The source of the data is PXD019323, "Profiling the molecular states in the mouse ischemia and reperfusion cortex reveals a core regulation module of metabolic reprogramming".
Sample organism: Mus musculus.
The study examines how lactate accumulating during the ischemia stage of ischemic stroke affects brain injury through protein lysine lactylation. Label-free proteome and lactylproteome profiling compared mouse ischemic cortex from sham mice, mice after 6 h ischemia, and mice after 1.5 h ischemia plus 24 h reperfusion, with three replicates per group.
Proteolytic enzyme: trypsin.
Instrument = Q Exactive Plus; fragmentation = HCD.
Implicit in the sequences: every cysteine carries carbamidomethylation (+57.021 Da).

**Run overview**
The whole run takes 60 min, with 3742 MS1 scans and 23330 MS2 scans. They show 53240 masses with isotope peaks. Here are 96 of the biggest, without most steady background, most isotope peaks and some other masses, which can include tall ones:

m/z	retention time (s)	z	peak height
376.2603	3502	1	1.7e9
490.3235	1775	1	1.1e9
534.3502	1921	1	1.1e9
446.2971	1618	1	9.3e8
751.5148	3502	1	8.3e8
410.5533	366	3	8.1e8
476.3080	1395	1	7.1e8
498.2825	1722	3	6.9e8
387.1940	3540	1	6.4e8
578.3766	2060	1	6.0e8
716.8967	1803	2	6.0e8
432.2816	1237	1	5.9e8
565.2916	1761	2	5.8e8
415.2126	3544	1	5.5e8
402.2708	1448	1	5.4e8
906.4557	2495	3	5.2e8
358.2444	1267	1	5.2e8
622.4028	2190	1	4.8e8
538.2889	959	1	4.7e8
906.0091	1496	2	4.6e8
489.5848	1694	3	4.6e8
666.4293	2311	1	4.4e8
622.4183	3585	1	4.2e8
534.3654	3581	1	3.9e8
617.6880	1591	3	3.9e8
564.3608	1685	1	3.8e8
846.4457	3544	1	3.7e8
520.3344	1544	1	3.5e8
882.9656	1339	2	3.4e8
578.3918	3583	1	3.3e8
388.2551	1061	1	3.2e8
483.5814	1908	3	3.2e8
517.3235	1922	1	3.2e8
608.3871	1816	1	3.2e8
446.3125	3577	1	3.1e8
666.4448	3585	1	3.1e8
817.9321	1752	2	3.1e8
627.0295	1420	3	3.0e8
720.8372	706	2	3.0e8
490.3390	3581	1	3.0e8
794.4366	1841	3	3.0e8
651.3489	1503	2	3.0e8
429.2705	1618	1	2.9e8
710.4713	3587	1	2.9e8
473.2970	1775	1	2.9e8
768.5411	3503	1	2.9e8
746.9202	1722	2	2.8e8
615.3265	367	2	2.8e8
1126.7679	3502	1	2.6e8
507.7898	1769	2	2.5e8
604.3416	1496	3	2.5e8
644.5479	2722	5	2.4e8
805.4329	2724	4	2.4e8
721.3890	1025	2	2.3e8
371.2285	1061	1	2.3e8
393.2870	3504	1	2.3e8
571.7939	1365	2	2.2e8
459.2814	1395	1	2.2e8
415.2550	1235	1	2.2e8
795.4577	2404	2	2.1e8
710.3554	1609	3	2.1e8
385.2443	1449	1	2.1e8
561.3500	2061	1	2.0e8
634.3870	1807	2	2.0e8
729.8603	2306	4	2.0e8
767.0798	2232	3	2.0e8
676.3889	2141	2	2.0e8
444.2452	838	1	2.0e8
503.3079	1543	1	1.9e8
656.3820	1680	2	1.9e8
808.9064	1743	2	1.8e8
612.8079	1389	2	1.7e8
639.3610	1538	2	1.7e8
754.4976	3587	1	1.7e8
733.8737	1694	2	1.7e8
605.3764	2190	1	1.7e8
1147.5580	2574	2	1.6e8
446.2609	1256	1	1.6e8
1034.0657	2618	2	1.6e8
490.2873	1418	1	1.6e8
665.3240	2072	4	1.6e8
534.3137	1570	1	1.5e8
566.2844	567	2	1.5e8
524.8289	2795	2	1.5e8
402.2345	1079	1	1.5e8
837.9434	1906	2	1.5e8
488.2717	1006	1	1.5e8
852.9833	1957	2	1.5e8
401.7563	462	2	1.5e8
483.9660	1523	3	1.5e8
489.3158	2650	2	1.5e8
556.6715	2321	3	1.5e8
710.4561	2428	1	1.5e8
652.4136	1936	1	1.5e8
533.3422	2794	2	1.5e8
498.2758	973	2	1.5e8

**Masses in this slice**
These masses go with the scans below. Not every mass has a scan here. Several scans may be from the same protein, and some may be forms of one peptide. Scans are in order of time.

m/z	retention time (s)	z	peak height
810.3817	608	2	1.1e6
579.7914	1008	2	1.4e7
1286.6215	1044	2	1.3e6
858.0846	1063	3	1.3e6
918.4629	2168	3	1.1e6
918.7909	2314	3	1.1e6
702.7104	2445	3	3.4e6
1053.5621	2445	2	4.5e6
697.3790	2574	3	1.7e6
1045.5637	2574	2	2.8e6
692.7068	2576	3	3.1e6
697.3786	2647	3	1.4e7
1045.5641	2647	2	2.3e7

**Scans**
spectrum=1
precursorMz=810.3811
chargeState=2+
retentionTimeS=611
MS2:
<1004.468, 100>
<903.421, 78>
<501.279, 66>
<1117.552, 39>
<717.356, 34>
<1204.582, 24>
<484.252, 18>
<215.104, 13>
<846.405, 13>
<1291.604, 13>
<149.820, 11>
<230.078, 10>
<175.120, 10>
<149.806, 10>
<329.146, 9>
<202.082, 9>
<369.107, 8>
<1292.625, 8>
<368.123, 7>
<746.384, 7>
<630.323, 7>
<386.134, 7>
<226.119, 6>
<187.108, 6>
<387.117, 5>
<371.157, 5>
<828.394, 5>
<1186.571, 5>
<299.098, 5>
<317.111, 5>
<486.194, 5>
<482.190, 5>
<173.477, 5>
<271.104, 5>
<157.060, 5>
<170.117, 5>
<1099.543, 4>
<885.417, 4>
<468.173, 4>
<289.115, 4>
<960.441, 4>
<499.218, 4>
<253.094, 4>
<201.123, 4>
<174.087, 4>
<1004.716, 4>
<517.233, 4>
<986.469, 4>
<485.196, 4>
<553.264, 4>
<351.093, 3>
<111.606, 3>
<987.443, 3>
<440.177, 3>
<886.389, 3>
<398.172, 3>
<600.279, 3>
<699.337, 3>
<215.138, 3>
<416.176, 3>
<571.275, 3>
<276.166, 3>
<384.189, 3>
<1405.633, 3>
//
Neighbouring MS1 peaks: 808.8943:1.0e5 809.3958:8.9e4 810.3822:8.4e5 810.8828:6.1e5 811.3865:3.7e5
Candidates, best first:
- VDNSSLTGESEPQTR (99%)
Marked peaks: 1004.468 -> y(9)+, 501.279 -> y(4)+, 1117.552 -> y(10)+, 717.356 -> y(6)+, 1204.582 -> y(11)+, 484.252 -> y(4)-NH3+, 215.104 -> b(2)+, 846.405 -> y(7)+, 1291.604 -> y(12)+, 230.078 -> DN internal, 175.120 -> y(1)+, 329.146 -> b(3)+, 202.082 -> NS internal, 630.323 -> y(5)+, 226.119 -> PQ internal, 187.108 -> a(2)+, 828.394 -> y(7)-H2O+, 1186.571 -> y(11)-H2O+, 299.098 -> DNS-H2O internal, 317.111 -> DNS internal, 271.104 -> NSS-H2O internal, 1099.543 -> y(10)-H2O+, 885.417 -> y(8)-H2O+, 289.115 -> NSS internal, 201.123 -> SL internal, 174.087 -> NS-CO internal, 986.469 -> y(9)-H2O+, 485.196 -> b(5)-H2O+, 987.443 -> y(9)-NH3+, 886.389 -> b(9)-NH3+, 398.172 -> b(4)-H2O+, 699.337 -> b(7)-H2O+, 215.138 -> LT internal, 416.176 -> b(4)+, 276.166 -> y(2)+

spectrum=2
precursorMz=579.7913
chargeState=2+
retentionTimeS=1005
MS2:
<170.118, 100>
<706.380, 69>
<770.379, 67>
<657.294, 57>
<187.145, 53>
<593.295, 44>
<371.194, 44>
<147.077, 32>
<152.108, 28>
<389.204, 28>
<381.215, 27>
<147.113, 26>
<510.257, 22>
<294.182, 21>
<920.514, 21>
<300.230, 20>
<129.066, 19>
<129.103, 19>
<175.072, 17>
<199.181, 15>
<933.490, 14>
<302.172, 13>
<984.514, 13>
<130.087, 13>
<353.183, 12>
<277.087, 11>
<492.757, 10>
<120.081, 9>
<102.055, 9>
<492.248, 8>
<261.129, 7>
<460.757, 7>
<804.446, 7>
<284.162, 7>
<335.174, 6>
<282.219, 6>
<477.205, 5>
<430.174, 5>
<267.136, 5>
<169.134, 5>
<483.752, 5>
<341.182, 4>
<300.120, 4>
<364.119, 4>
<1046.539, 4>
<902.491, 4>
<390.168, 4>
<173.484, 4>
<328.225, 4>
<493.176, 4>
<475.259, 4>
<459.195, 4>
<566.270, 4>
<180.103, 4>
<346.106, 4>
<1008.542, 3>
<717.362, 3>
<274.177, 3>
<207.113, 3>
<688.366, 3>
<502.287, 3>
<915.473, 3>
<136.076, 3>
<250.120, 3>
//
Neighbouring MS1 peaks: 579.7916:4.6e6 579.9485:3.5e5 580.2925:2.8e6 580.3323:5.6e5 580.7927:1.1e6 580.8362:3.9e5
Candidates, best first:
- SSK[hydroxyisobutyryl]IM[Oxidation]ESFK (90%)
Marked peaks: 706.380 -> y(6)-CH4SO+, 770.379 -> y(6)+, 657.294 -> y(5)+, 593.295 -> y(5)-CH4SO+, 371.194 -> b(3)-H2O+, 147.077 -> a(2)+, 389.204 -> b(3)+, 381.215 -> y(3)+, 147.113 -> y(1)+, 510.257 -> y(4)+, 294.182 -> y(2)+, 920.514 -> y(7)-CH4SO+, 300.230 -> K[hydroxyisobutyryl]I-CO internal, 129.103 -> y(1)-H2O+, 175.072 -> b(2)+, 302.172 -> SK[hydroxyisobutyryl] internal, 984.514 -> y(7)+, 130.087 -> y(1)-NH3+, 277.087 -> M[Oxidation]E internal, 492.757 -> y(7)++, 120.081 -> F immonium, 102.055 -> E immonium, 492.248 -> y(4)-H2O+, 261.129 -> IM[Oxidation] internal, 460.757 -> y(7)-CH4SO++, 284.162 -> SK[hydroxyisobutyryl]-H2O internal, 477.205 -> IM[Oxidation]ES internal, 483.752 -> y(7)-H2O++, 364.119 -> M[Oxidation]ES internal, 390.168 -> IM[Oxidation]E internal, 328.225 -> K[hydroxyisobutyryl]I internal, 475.259 -> K[hydroxyisobutyryl]IM[Oxidation] internal, 346.106 -> M[Oxidation]ES-H2O internal, 274.177 -> SK[hydroxyisobutyryl]-CO internal, 502.287 -> b(4)+

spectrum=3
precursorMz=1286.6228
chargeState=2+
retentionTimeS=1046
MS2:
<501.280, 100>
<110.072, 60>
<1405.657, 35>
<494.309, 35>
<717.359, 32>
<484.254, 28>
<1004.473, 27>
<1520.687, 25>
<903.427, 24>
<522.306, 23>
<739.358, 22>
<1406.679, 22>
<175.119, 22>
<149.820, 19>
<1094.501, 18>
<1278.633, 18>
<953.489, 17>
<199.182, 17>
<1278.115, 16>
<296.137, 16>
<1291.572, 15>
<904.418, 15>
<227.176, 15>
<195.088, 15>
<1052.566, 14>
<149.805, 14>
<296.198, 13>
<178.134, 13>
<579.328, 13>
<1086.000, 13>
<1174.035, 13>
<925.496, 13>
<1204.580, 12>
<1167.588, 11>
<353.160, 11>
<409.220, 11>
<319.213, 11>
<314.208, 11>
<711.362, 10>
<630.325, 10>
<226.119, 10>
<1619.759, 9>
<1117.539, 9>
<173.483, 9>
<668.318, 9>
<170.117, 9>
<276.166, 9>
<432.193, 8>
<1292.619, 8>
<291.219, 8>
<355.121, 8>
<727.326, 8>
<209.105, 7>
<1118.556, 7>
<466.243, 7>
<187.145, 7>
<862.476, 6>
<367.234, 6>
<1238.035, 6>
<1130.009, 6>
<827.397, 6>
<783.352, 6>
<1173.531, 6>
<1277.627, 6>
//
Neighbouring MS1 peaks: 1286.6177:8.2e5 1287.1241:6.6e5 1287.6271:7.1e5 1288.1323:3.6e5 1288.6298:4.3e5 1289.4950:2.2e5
Against scan 1, the neutral mass is about 952.48 Da heavier. Recurring here: that scan's y(1)+, y(2)+, y(4)+, y(5)+, y(6)+, y(9)+, y(10)+ and y(11)+. Moved by the same mass: scan 1's b(2)+ to 1167.588 (b(10)+ here).
Candidates, best first:
- IISAHGCK[hydroxyisobutyryl]VDNSSLTGESEPQTR (90%)
Marked peaks: 501.280 -> y(4)+, 110.072 -> H immonium, 1405.657 -> y(13)+, 494.309 -> a(5)+, 717.359 -> y(6)+, 484.254 -> y(4)-NH3+, 1004.473 -> y(9)+, 1520.687 -> y(14)+, 903.427 -> y(8)+, 522.306 -> b(5)+, 739.358 -> b(7)+, 175.119 -> y(1)+, 1094.501 -> y(19)++, 953.489 -> b(8)+, 199.182 -> a(2)+, 1278.115 -> p-NH3++, 296.137 -> SAH internal, 227.176 -> b(2)+, 195.088 -> HG internal, 1052.566 -> b(9)+, 296.198 -> b(3)-H2O+, 579.328 -> b(6)+, 1086.000 -> y(19)-NH3++, 1174.035 -> y(21)++ isotope, 925.496 -> a(8)+, 1204.580 -> y(11)+, 1167.588 -> b(10)+, 353.160 -> SAHG internal, 409.220 -> ISAH internal, 314.208 -> b(3)+, 711.362 -> a(7)+, 630.325 -> y(5)+, 226.119 -> PQ internal, 1619.759 -> y(15)+, 1117.539 -> y(10)+, 276.166 -> y(2)+, 432.193 -> GCK[hydroxyisobutyryl] internal, 355.121 -> HGC internal, 209.105 -> AH internal, 367.234 -> b(4)-H2O+, 1130.009 -> y(20)++, 1173.531 -> y(21)++, 1277.627 -> p-H2O++

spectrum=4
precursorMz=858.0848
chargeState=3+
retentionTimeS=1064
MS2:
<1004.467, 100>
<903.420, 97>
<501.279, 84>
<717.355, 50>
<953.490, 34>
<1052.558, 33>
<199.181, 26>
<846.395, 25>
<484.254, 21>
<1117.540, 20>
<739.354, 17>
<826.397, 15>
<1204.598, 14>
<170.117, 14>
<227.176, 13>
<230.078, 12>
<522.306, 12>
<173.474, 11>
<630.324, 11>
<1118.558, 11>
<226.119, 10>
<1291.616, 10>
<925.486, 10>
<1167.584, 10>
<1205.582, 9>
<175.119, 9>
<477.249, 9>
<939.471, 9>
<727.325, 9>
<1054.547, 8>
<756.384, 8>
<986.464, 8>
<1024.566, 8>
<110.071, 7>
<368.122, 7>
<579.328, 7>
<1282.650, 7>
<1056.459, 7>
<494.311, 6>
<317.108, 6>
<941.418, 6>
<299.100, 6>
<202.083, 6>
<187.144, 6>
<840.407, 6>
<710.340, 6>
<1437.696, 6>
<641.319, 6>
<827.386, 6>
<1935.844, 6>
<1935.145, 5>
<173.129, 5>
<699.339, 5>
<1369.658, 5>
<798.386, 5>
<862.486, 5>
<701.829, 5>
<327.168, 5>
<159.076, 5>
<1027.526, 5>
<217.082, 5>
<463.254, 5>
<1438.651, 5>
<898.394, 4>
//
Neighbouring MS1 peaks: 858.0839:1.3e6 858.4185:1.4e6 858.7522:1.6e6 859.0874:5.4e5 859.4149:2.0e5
The same neutral mass as scan 3, in a different charge state and at about the same time. Shared peaks include scan 3's b(9)+, b(10)+, y(1)+, y(4)+, y(5)+, y(6)+, y(8)+ and y(9)+.
Candidates, best first:
- IISAHGCK[hydroxyisobutyryl]VDNSSLTGESEPQTR (90%)
Marked peaks: 1004.467 -> y(9)+, 903.420 -> y(8)+, 501.279 -> y(4)+, 717.355 -> y(6)+, 953.490 -> b(8)+, 1052.558 -> b(9)+, 199.181 -> a(2)+, 846.395 -> y(7)+, 484.254 -> y(4)-NH3+, 739.354 -> b(7)+, 227.176 -> b(2)+, 230.078 -> DN internal, 522.306 -> b(5)+, 630.324 -> y(5)+, 226.119 -> PQ internal, 1291.616 -> y(12)+, 1167.584 -> b(10)+, 175.119 -> y(1)+, 477.249 -> b(8)++, 986.464 -> y(9)-H2O+, 1024.566 -> a(9)+, 110.071 -> H immonium, 579.328 -> b(6)+, 494.311 -> a(5)+, 317.108 -> DNS internal, 299.100 -> DNS-H2O internal, 202.083 -> NS internal, 1437.696 -> b(13)-H2O+, 641.319 -> b(11)++, 699.339 -> y(6)-H2O+, 327.168 -> PQT internal, 159.076 -> SA internal, 217.082 -> ES internal

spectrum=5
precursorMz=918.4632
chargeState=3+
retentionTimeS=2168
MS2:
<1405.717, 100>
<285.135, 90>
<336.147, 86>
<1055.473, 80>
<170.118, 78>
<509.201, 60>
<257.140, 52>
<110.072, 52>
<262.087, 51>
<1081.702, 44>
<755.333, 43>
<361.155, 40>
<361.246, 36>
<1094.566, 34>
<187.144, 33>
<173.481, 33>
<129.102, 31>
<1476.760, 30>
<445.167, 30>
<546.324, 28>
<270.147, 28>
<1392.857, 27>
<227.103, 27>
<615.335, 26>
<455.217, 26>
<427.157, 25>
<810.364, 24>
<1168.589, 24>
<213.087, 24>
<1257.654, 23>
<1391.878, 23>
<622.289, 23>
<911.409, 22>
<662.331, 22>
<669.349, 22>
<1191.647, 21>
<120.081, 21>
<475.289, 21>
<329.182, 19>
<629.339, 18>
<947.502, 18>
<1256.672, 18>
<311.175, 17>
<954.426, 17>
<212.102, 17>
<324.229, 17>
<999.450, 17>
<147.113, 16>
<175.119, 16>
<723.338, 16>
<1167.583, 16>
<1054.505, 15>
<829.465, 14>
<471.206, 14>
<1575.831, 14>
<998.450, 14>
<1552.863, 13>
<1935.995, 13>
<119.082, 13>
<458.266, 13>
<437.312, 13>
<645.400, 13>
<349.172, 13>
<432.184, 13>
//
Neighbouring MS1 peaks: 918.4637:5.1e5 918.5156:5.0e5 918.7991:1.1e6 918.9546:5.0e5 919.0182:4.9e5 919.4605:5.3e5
Candidates, best first:
- K[hydroxyisobutyryl]NCLVKNLEAVETLGSTSTICSDK (55%)
- KNCLVK[hydroxyisobutyryl]NLEAVETLGSTSTICSDK (35%)
Marked peaks for the first candidate: 1055.473 -> y(10)+, 509.201 -> y(4)+, 361.155 -> ICS internal, 187.144 -> a(1)+, 129.102 -> y(1)-H2O+, 810.364 -> y(7)+, 1168.589 -> b(9)-NH3+, 622.289 -> y(5)+, 911.409 -> y(8)+, 329.182 -> b(2)+, 1256.672 -> b(10)+, 311.175 -> b(2)-H2O+, 999.450 -> y(9)+ isotope, 147.113 -> y(1)+, 723.338 -> y(6)+, 829.465 -> b(6)+, 471.206 -> b(3)-H2O+, 998.450 -> y(9)+, 349.172 -> y(3)+

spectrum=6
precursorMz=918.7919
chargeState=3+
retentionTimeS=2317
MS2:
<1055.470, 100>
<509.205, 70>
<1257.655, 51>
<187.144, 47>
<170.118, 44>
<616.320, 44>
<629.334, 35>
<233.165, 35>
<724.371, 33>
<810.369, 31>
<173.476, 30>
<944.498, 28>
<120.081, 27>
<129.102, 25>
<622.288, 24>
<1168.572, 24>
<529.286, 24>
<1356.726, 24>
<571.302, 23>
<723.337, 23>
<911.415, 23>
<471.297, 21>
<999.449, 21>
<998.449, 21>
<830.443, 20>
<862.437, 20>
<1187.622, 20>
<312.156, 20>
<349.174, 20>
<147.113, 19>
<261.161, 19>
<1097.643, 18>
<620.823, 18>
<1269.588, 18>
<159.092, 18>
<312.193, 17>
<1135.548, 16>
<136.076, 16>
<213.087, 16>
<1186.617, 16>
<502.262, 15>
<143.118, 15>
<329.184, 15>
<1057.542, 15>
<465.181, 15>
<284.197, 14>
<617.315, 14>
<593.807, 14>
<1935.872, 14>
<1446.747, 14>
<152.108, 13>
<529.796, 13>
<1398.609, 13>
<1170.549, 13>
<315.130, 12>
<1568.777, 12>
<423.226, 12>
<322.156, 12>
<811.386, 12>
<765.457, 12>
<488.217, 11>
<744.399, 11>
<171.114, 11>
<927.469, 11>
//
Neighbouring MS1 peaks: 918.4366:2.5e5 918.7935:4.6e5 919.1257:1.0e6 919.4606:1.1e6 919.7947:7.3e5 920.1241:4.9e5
Candidates, best first:
- K[hydroxyisobutyryl]NCLVKN[Deamidated]LEAVETLGSTSTICSDK (35%)
- K[hydroxyisobutyryl]N[Deamidated]CLVKNLEAVETLGSTSTICSDK (5%)
- anything else (60%)
Marked peaks for the first candidate: 1055.470 -> y(10)+, 509.205 -> y(4)+, 1257.655 -> b(10)+, 187.144 -> a(1)+, 629.334 -> b(10)++, 810.369 -> y(7)+, 944.498 -> b(7)+, 129.102 -> y(1)-H2O+, 622.288 -> y(5)+, 529.286 -> b(8)++, 1356.726 -> b(11)+, 723.337 -> y(6)+, 911.415 -> y(8)+, 999.449 -> y(9)+ isotope, 998.449 -> y(9)+, 1187.622 -> b(9)+ isotope, 312.156 -> b(2)-NH3+, 349.174 -> y(3)+, 147.113 -> y(1)+, 620.823 -> b(10)-NH3++, 1269.588 -> y(12)+, 1186.617 -> b(9)+, 143.118 -> AV-CO internal, 329.184 -> b(2)+, 593.807 -> b(9)++, 171.114 -> AV internal, 927.469 -> b(7)-NH3+

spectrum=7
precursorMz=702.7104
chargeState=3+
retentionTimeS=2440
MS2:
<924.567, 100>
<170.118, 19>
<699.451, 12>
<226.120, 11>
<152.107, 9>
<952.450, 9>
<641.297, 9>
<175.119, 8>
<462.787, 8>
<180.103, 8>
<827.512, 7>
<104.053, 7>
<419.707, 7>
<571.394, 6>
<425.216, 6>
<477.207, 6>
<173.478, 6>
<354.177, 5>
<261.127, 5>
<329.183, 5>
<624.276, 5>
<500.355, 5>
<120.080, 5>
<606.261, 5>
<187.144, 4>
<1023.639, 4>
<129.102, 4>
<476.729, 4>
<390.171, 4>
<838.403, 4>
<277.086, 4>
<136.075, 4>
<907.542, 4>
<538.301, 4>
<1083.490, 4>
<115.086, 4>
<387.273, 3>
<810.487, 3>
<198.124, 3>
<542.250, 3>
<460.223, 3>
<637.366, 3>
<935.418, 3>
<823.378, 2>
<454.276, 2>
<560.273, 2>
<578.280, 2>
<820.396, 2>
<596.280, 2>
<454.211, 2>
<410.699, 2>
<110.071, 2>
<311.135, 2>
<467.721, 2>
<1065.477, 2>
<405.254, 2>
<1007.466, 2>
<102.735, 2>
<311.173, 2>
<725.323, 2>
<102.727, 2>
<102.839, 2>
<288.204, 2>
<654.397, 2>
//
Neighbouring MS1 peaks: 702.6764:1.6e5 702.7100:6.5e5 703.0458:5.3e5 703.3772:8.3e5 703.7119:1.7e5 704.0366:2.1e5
Candidates, best first:
- IM[Oxidation]ESFK[hydroxyisobutyryl]NMVPQQALVIR (90%)
Marked peaks: 924.567 -> y(8)+, 699.451 -> y(6)+, 226.120 -> PQ internal, 952.450 -> b(7)+, 175.119 -> y(1)+, 462.787 -> y(8)++, 827.512 -> y(7)+, 104.053 -> M immonium, 419.707 -> b(6)++, 571.394 -> y(5)+, 425.216 -> PQQA internal, 477.207 -> b(4)+, 354.177 -> PQQ internal, 261.127 -> b(2)+, 329.183 -> K[hydroxyisobutyryl]N internal, 624.276 -> b(5)+, 500.355 -> y(4)+, 120.080 -> F immonium, 606.261 -> b(5)-H2O+, 1023.639 -> y(9)+, 476.729 -> b(7)++, 390.171 -> b(3)+, 838.403 -> b(6)+, 277.086 -> M[Oxidation]E internal, 907.542 -> y(8)-NH3+, 538.301 -> PQQAL internal, 1083.490 -> b(8)+, 387.273 -> y(3)+, 810.487 -> y(7)-NH3+, 198.124 -> PQ-CO internal, 542.250 -> b(8)++, 460.223 -> K[hydroxyisobutyryl]NM internal, 637.366 -> PQQALV internal, 935.418 -> b(7)-NH3+, 454.276 -> y(8)-NH3++, 560.273 -> b(5)-CH4SO+, 578.280 -> ESFK[hydroxyisobutyryl] internal, 820.396 -> b(6)-H2O+, 596.280 -> a(5)+, 410.699 -> b(6)-H2O++, 467.721 -> b(7)-H2O++, 1065.477 -> b(8)-H2O+, 288.204 -> y(2)+

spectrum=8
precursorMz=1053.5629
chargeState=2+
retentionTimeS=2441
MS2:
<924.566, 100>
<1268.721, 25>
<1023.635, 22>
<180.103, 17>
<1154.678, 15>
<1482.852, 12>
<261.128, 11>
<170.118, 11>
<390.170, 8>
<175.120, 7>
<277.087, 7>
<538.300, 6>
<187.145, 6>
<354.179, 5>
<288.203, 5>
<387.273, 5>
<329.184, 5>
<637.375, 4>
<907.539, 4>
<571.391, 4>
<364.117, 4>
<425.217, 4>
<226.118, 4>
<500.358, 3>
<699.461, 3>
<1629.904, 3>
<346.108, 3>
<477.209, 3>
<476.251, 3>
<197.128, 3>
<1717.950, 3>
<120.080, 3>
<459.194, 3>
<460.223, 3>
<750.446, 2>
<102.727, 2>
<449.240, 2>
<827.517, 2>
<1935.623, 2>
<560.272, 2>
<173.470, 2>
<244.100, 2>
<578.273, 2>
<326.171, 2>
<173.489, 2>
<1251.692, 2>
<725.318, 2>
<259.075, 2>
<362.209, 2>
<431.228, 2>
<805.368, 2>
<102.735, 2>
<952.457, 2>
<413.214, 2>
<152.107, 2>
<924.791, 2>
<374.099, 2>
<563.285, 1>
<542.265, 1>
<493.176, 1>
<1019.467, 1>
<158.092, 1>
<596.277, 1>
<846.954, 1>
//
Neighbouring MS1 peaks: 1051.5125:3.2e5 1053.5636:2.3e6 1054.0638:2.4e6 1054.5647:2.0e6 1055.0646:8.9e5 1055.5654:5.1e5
The same neutral mass as scan 7, in a different charge state and at about the same time. Recurring here: scan 7's y(2)+, y(3)+, y(4)+, y(5)+, y(6)+, y(7)+, y(8)+ and y(9)+.
Candidates, best first:
- IM[Oxidation]ESFK[hydroxyisobutyryl]NMVPQQALVIR (90%)
Marked peaks: 924.566 -> y(8)+, 1268.721 -> y(11)+, 1023.635 -> y(9)+, 1154.678 -> y(10)+, 1482.852 -> y(12)+, 261.128 -> b(2)+, 390.170 -> b(3)+, 175.120 -> y(1)+, 277.087 -> M[Oxidation]E internal, 538.300 -> PQQAL internal, 354.179 -> PQQ internal, 288.203 -> y(2)+, 387.273 -> y(3)+, 329.184 -> K[hydroxyisobutyryl]N internal, 907.539 -> y(8)-NH3+, 571.391 -> y(5)+, 364.117 -> M[Oxidation]ES internal, 425.217 -> PQQA internal, 226.118 -> PQ internal, 500.358 -> y(4)+, 699.461 -> y(6)+, 1629.904 -> y(13)+, 346.108 -> M[Oxidation]ES-H2O internal, 477.209 -> b(4)+, 476.251 -> FK[hydroxyisobutyryl]N internal, 197.128 -> b(2)-CH4SO+, 120.080 -> F immonium, 459.194 -> b(4)-H2O+, 460.223 -> K[hydroxyisobutyryl]NM internal, 449.240 -> SFK[hydroxyisobutyryl] internal, 827.517 -> y(7)+, 560.272 -> b(5)-CH4SO+, 326.171 -> b(3)-CH4SO+, 1251.692 -> y(11)-NH3+, 259.075 -> M[Oxidation]E-H2O internal, 362.209 -> FK[hydroxyisobutyryl] internal, 431.228 -> SFK[hydroxyisobutyryl]-H2O internal, 952.457 -> b(7)+, 563.285 -> SFK[hydroxyisobutyryl]N internal, 158.092 -> y(1)-NH3+

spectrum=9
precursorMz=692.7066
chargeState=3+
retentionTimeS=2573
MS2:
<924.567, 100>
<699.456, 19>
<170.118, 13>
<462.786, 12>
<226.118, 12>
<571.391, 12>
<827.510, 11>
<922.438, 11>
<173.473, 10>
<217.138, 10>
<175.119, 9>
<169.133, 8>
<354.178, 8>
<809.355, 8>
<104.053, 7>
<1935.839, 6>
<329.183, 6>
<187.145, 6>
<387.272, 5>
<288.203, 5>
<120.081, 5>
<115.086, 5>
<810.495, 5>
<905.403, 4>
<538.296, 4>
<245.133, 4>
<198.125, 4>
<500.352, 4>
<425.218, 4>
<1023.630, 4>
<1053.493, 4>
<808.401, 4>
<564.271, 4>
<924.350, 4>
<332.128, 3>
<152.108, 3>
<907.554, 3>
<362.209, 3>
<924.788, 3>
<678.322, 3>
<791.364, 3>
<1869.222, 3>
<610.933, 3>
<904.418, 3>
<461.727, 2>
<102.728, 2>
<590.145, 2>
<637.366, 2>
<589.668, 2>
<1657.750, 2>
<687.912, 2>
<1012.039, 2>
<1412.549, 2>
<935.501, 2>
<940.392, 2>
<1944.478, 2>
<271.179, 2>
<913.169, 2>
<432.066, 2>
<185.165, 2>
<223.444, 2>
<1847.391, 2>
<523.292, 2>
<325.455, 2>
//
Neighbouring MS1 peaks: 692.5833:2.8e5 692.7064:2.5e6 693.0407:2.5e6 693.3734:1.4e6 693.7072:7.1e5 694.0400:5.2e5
Compared with scan 7, the neutral mass is about 30.01 Da lighter. The peaks in common include that scan's y(3)+, y(4)+, y(5)+, y(6)+, y(7)+, y(8)+, y(8)++ and y(9)+. Moved by the same mass, divided by the ion's charge: that scan's b(6)+ to 808.401, b(7)+ to 922.438, b(7)++ to 461.727, b(8)+ to 1053.493.
Candidates, best first:
- IMESFK[Lactyl]NMVPQQALVIR (90%)
Marked peaks: 924.567 -> y(8)+, 699.456 -> y(6)+, 462.786 -> y(8)++, 226.118 -> PQ internal, 571.391 -> y(5)+, 827.510 -> y(7)+, 922.438 -> b(7)+, 217.138 -> a(2)+, 175.119 -> y(1)+, 354.178 -> PQQ internal, 104.053 -> M immonium, 387.272 -> y(3)+, 288.203 -> y(2)+, 120.081 -> F immonium, 810.495 -> y(7)-NH3+, 905.403 -> b(7)-NH3+, 538.296 -> PQQAL internal, 245.133 -> b(2)+, 198.125 -> PQ-CO internal, 500.352 -> y(4)+, 425.218 -> PQQA internal, 1023.630 -> y(9)+, 1053.493 -> b(8)+, 808.401 -> b(6)+, 564.271 -> ESFK[Lactyl] internal, 907.554 -> y(8)-NH3+, 791.364 -> b(6)-NH3+, 904.418 -> b(7)-H2O+, 461.727 -> b(7)++, 637.366 -> PQQALV internal, 271.179 -> y(2)-NH3+

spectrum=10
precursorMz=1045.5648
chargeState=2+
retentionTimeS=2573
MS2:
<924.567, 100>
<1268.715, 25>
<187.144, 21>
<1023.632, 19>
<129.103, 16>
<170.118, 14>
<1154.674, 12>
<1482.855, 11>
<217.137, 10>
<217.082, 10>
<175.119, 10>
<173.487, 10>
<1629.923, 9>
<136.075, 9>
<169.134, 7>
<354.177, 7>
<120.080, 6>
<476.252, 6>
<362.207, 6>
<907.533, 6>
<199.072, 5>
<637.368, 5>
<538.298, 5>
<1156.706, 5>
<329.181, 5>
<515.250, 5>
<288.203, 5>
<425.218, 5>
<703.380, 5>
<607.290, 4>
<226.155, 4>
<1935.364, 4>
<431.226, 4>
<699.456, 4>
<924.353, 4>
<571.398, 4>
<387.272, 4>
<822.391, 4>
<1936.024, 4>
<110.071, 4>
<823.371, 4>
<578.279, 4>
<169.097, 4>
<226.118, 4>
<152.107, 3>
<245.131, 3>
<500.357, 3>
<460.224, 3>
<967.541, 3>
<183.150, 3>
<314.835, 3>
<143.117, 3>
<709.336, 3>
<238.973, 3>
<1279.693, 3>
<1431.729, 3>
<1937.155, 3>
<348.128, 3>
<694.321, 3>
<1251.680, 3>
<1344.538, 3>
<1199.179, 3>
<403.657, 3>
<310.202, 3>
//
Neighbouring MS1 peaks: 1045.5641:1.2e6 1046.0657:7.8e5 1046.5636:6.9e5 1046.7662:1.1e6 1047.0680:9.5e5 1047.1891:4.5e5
Relative to scan 7, the neutral mass is about 15.99 Da lighter. Shared peaks include scan 7's y(1)+, y(2)+, y(3)+, y(4)+, y(5)+, y(6)+, y(8)+ and y(9)+. Moved by the same mass: that scan's b(2)+ to 245.131.
Candidates, best first:
- IMESFK[hydroxyisobutyryl]NMVPQQALVIR (90%)
Marked peaks: 924.567 -> y(8)+, 1268.715 -> y(11)+, 1023.632 -> y(9)+, 1154.674 -> y(10)+, 1482.855 -> y(12)+, 217.137 -> a(2)+, 217.082 -> ES internal, 175.119 -> y(1)+, 1629.923 -> y(13)+, 354.177 -> PQQ internal, 120.080 -> F immonium, 476.252 -> FK[hydroxyisobutyryl]N internal, 362.207 -> FK[hydroxyisobutyryl] internal, 907.533 -> y(8)-NH3+, 199.072 -> ES-H2O internal, 637.368 -> PQQALV internal, 538.298 -> PQQAL internal, 329.181 -> K[hydroxyisobutyryl]N internal, 288.203 -> y(2)+, 425.218 -> PQQA internal, 607.290 -> FK[hydroxyisobutyryl]NM internal, 699.456 -> y(6)+, 571.398 -> y(5)+, 387.272 -> y(3)+, 578.279 -> ESFK[hydroxyisobutyryl] internal, 226.118 -> PQ internal, 245.131 -> b(2)+, 500.357 -> y(4)+, 460.224 -> K[hydroxyisobutyryl]NM internal, 1251.680 -> y(11)-NH3+

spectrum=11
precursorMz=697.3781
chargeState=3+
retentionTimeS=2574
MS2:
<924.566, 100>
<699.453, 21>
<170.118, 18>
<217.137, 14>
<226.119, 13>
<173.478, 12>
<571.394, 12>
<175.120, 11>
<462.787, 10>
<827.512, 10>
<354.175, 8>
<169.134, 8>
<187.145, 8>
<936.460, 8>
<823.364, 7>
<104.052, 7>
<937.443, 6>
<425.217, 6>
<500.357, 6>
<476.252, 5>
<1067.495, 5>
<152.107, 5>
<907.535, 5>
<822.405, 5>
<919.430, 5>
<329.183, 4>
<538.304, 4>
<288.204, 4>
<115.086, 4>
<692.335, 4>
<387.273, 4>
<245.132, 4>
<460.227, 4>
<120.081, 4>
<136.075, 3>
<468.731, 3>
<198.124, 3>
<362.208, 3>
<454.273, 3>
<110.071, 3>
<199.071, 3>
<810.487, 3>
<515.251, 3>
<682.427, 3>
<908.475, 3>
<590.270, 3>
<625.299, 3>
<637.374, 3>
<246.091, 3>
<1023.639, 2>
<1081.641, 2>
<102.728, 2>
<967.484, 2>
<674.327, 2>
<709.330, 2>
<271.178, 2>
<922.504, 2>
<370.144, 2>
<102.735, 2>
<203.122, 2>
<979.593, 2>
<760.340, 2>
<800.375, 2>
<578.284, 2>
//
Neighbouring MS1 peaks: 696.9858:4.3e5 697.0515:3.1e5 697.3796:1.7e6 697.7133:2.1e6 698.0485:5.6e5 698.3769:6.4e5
Same neutral mass as scan 10, in a different charge state and at about the same time. Recurring here: that scan's y(1)+, y(2)+, y(3)+, y(4)+, y(5)+, y(6)+, y(8)+ and y(9)+.
Candidates, best first:
- IMESFK[hydroxyisobutyryl]NMVPQQALVIR (90%)
Marked peaks: 924.566 -> y(8)+, 699.453 -> y(6)+, 217.137 -> a(2)+, 226.119 -> PQ internal, 571.394 -> y(5)+, 175.120 -> y(1)+, 462.787 -> y(8)++, 827.512 -> y(7)+, 936.460 -> b(7)+, 104.052 -> M immonium, 425.217 -> PQQA internal, 500.357 -> y(4)+, 476.252 -> FK[hydroxyisobutyryl]N internal, 1067.495 -> b(8)+, 907.535 -> y(8)-NH3+, 822.405 -> b(6)+, 919.430 -> b(7)-NH3+, 329.183 -> K[hydroxyisobutyryl]N internal, 538.304 -> PQQAL internal, 288.204 -> y(2)+, 387.273 -> y(3)+, 245.132 -> b(2)+, 460.227 -> K[hydroxyisobutyryl]NM internal, 120.081 -> F immonium, 468.731 -> b(7)++, 198.124 -> PQ-CO internal, 362.208 -> FK[hydroxyisobutyryl] internal, 454.273 -> y(8)-NH3++, 810.487 -> y(7)-NH3+, 682.427 -> y(6)-NH3+, 590.270 -> b(5)-H2O+, 637.374 -> PQQALV internal, 246.091 -> NM internal, 1023.639 -> y(9)+, 271.178 -> y(2)-NH3+, 578.284 -> ESFK[hydroxyisobutyryl] internal

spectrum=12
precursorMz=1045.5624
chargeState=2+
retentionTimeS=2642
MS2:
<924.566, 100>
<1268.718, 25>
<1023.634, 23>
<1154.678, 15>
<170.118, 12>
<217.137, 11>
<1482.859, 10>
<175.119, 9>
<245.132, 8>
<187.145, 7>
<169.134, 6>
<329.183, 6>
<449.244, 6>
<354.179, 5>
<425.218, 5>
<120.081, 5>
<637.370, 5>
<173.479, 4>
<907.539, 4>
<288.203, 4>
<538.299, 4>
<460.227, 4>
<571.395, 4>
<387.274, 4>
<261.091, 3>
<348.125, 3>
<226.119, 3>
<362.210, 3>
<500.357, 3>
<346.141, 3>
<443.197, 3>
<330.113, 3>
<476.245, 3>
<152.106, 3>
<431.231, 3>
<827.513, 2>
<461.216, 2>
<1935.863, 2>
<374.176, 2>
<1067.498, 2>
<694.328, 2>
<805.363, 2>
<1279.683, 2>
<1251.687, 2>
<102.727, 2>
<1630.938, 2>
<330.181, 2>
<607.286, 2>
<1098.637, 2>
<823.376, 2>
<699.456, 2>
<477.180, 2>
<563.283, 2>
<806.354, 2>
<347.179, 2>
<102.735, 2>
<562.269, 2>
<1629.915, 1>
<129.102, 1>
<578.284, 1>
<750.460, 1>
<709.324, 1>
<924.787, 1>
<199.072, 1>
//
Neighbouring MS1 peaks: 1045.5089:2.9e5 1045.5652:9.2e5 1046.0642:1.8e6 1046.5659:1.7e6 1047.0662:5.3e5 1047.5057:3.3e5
Same neutral mass as scan 11, at another charge. The peaks in common include that scan's y(2)+, y(3)+, y(4)+, y(5)+, y(6)+, y(7)+, y(8)+ and y(9)+.
Candidates, best first:
- IMESFK[hydroxyisobutyryl]NMVPQQALVIR (90%)
Marked peaks: 924.566 -> y(8)+, 1268.718 -> y(11)+, 1023.634 -> y(9)+, 1154.678 -> y(10)+, 217.137 -> a(2)+, 1482.859 -> y(12)+, 175.119 -> y(1)+, 245.132 -> b(2)+, 329.183 -> K[hydroxyisobutyryl]N internal, 449.244 -> SFK[hydroxyisobutyryl] internal, 354.179 -> PQQ internal, 425.218 -> PQQA internal, 120.081 -> F immonium, 637.370 -> PQQALV internal, 907.539 -> y(8)-NH3+, 288.203 -> y(2)+, 538.299 -> PQQAL internal, 460.227 -> K[hydroxyisobutyryl]NM internal, 571.395 -> y(5)+, 387.274 -> y(3)+, 261.091 -> ME internal, 348.125 -> MES internal, 226.119 -> PQ internal, 362.210 -> FK[hydroxyisobutyryl] internal, 500.357 -> y(4)+, 443.197 -> b(4)-H2O+, 330.113 -> MES-H2O internal, 431.231 -> SFK[hydroxyisobutyryl]-H2O internal, 827.513 -> y(7)+, 374.176 -> b(3)+, 1067.498 -> b(8)+, 1251.687 -> y(11)-NH3+, 699.456 -> y(6)+, 563.283 -> SFK[hydroxyisobutyryl]N internal, 1629.915 -> y(13)+, 578.284 -> ESFK[hydroxyisobutyryl] internal

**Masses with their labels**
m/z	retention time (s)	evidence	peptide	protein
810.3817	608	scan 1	VDNSSLTGESEPQTR	Atp1a3 (or a close relative)
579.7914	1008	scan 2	SSK[hydroxyisobutyryl]IM[Oxidation]ESFK	Atp1a3 (or a close relative)
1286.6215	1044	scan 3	IISAHGCK[hydroxyisobutyryl]VDNSSLTGESEPQTR	Atp1a3
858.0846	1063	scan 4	IISAHGCK[hydroxyisobutyryl]VDNSSLTGESEPQTR	Atp1a3
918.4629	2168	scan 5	K[hydroxyisobutyryl]NCLVKNLEAVETLGSTSTICSDK (site uncertain)	Atp1a3 (or a close relative)
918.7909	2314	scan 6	K[hydroxyisobutyryl]NCLVKN[Deamidated]LEAVETLGSTSTICSDK (only a guess)	Atp1a3 (or a close relative), if the peptide is right
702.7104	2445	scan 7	IM[Oxidation]ESFK[hydroxyisobutyryl]NMVPQQALVIR	Atp1a3 (or a close relative)
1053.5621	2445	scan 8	IM[Oxidation]ESFK[hydroxyisobutyryl]NMVPQQALVIR	Atp1a3 (or a close relative)
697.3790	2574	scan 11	IMESFK[hydroxyisobutyryl]NMVPQQALVIR	Atp1a3 (or a close relative)
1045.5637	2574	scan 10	IMESFK[hydroxyisobutyryl]NMVPQQALVIR	Atp1a3 (or a close relative)
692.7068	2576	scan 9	IMESFK[Lactyl]NMVPQQALVIR	Atp1a3 (or a close relative)
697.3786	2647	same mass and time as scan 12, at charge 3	IMESFK[hydroxyisobutyryl]NMVPQQALVIR	Atp1a3 (or a close relative)
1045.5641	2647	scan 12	IMESFK[hydroxyisobutyryl]NMVPQQALVIR	Atp1a3 (or a close relative)

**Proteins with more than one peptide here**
- Scans 1, 2, 3, 4, 5, 7, 8, 9, 10, 11 and 12: 5 peptides of Sodium/potassium-transporting ATPase subunit alpha-3 (Atp1a3, Q6PIC6). These scans cover residues 144-163, 195-217 and 344-367 of its 1013 residues. 4 of the peptides could also come from a close relative. Scan 6 may belong here too.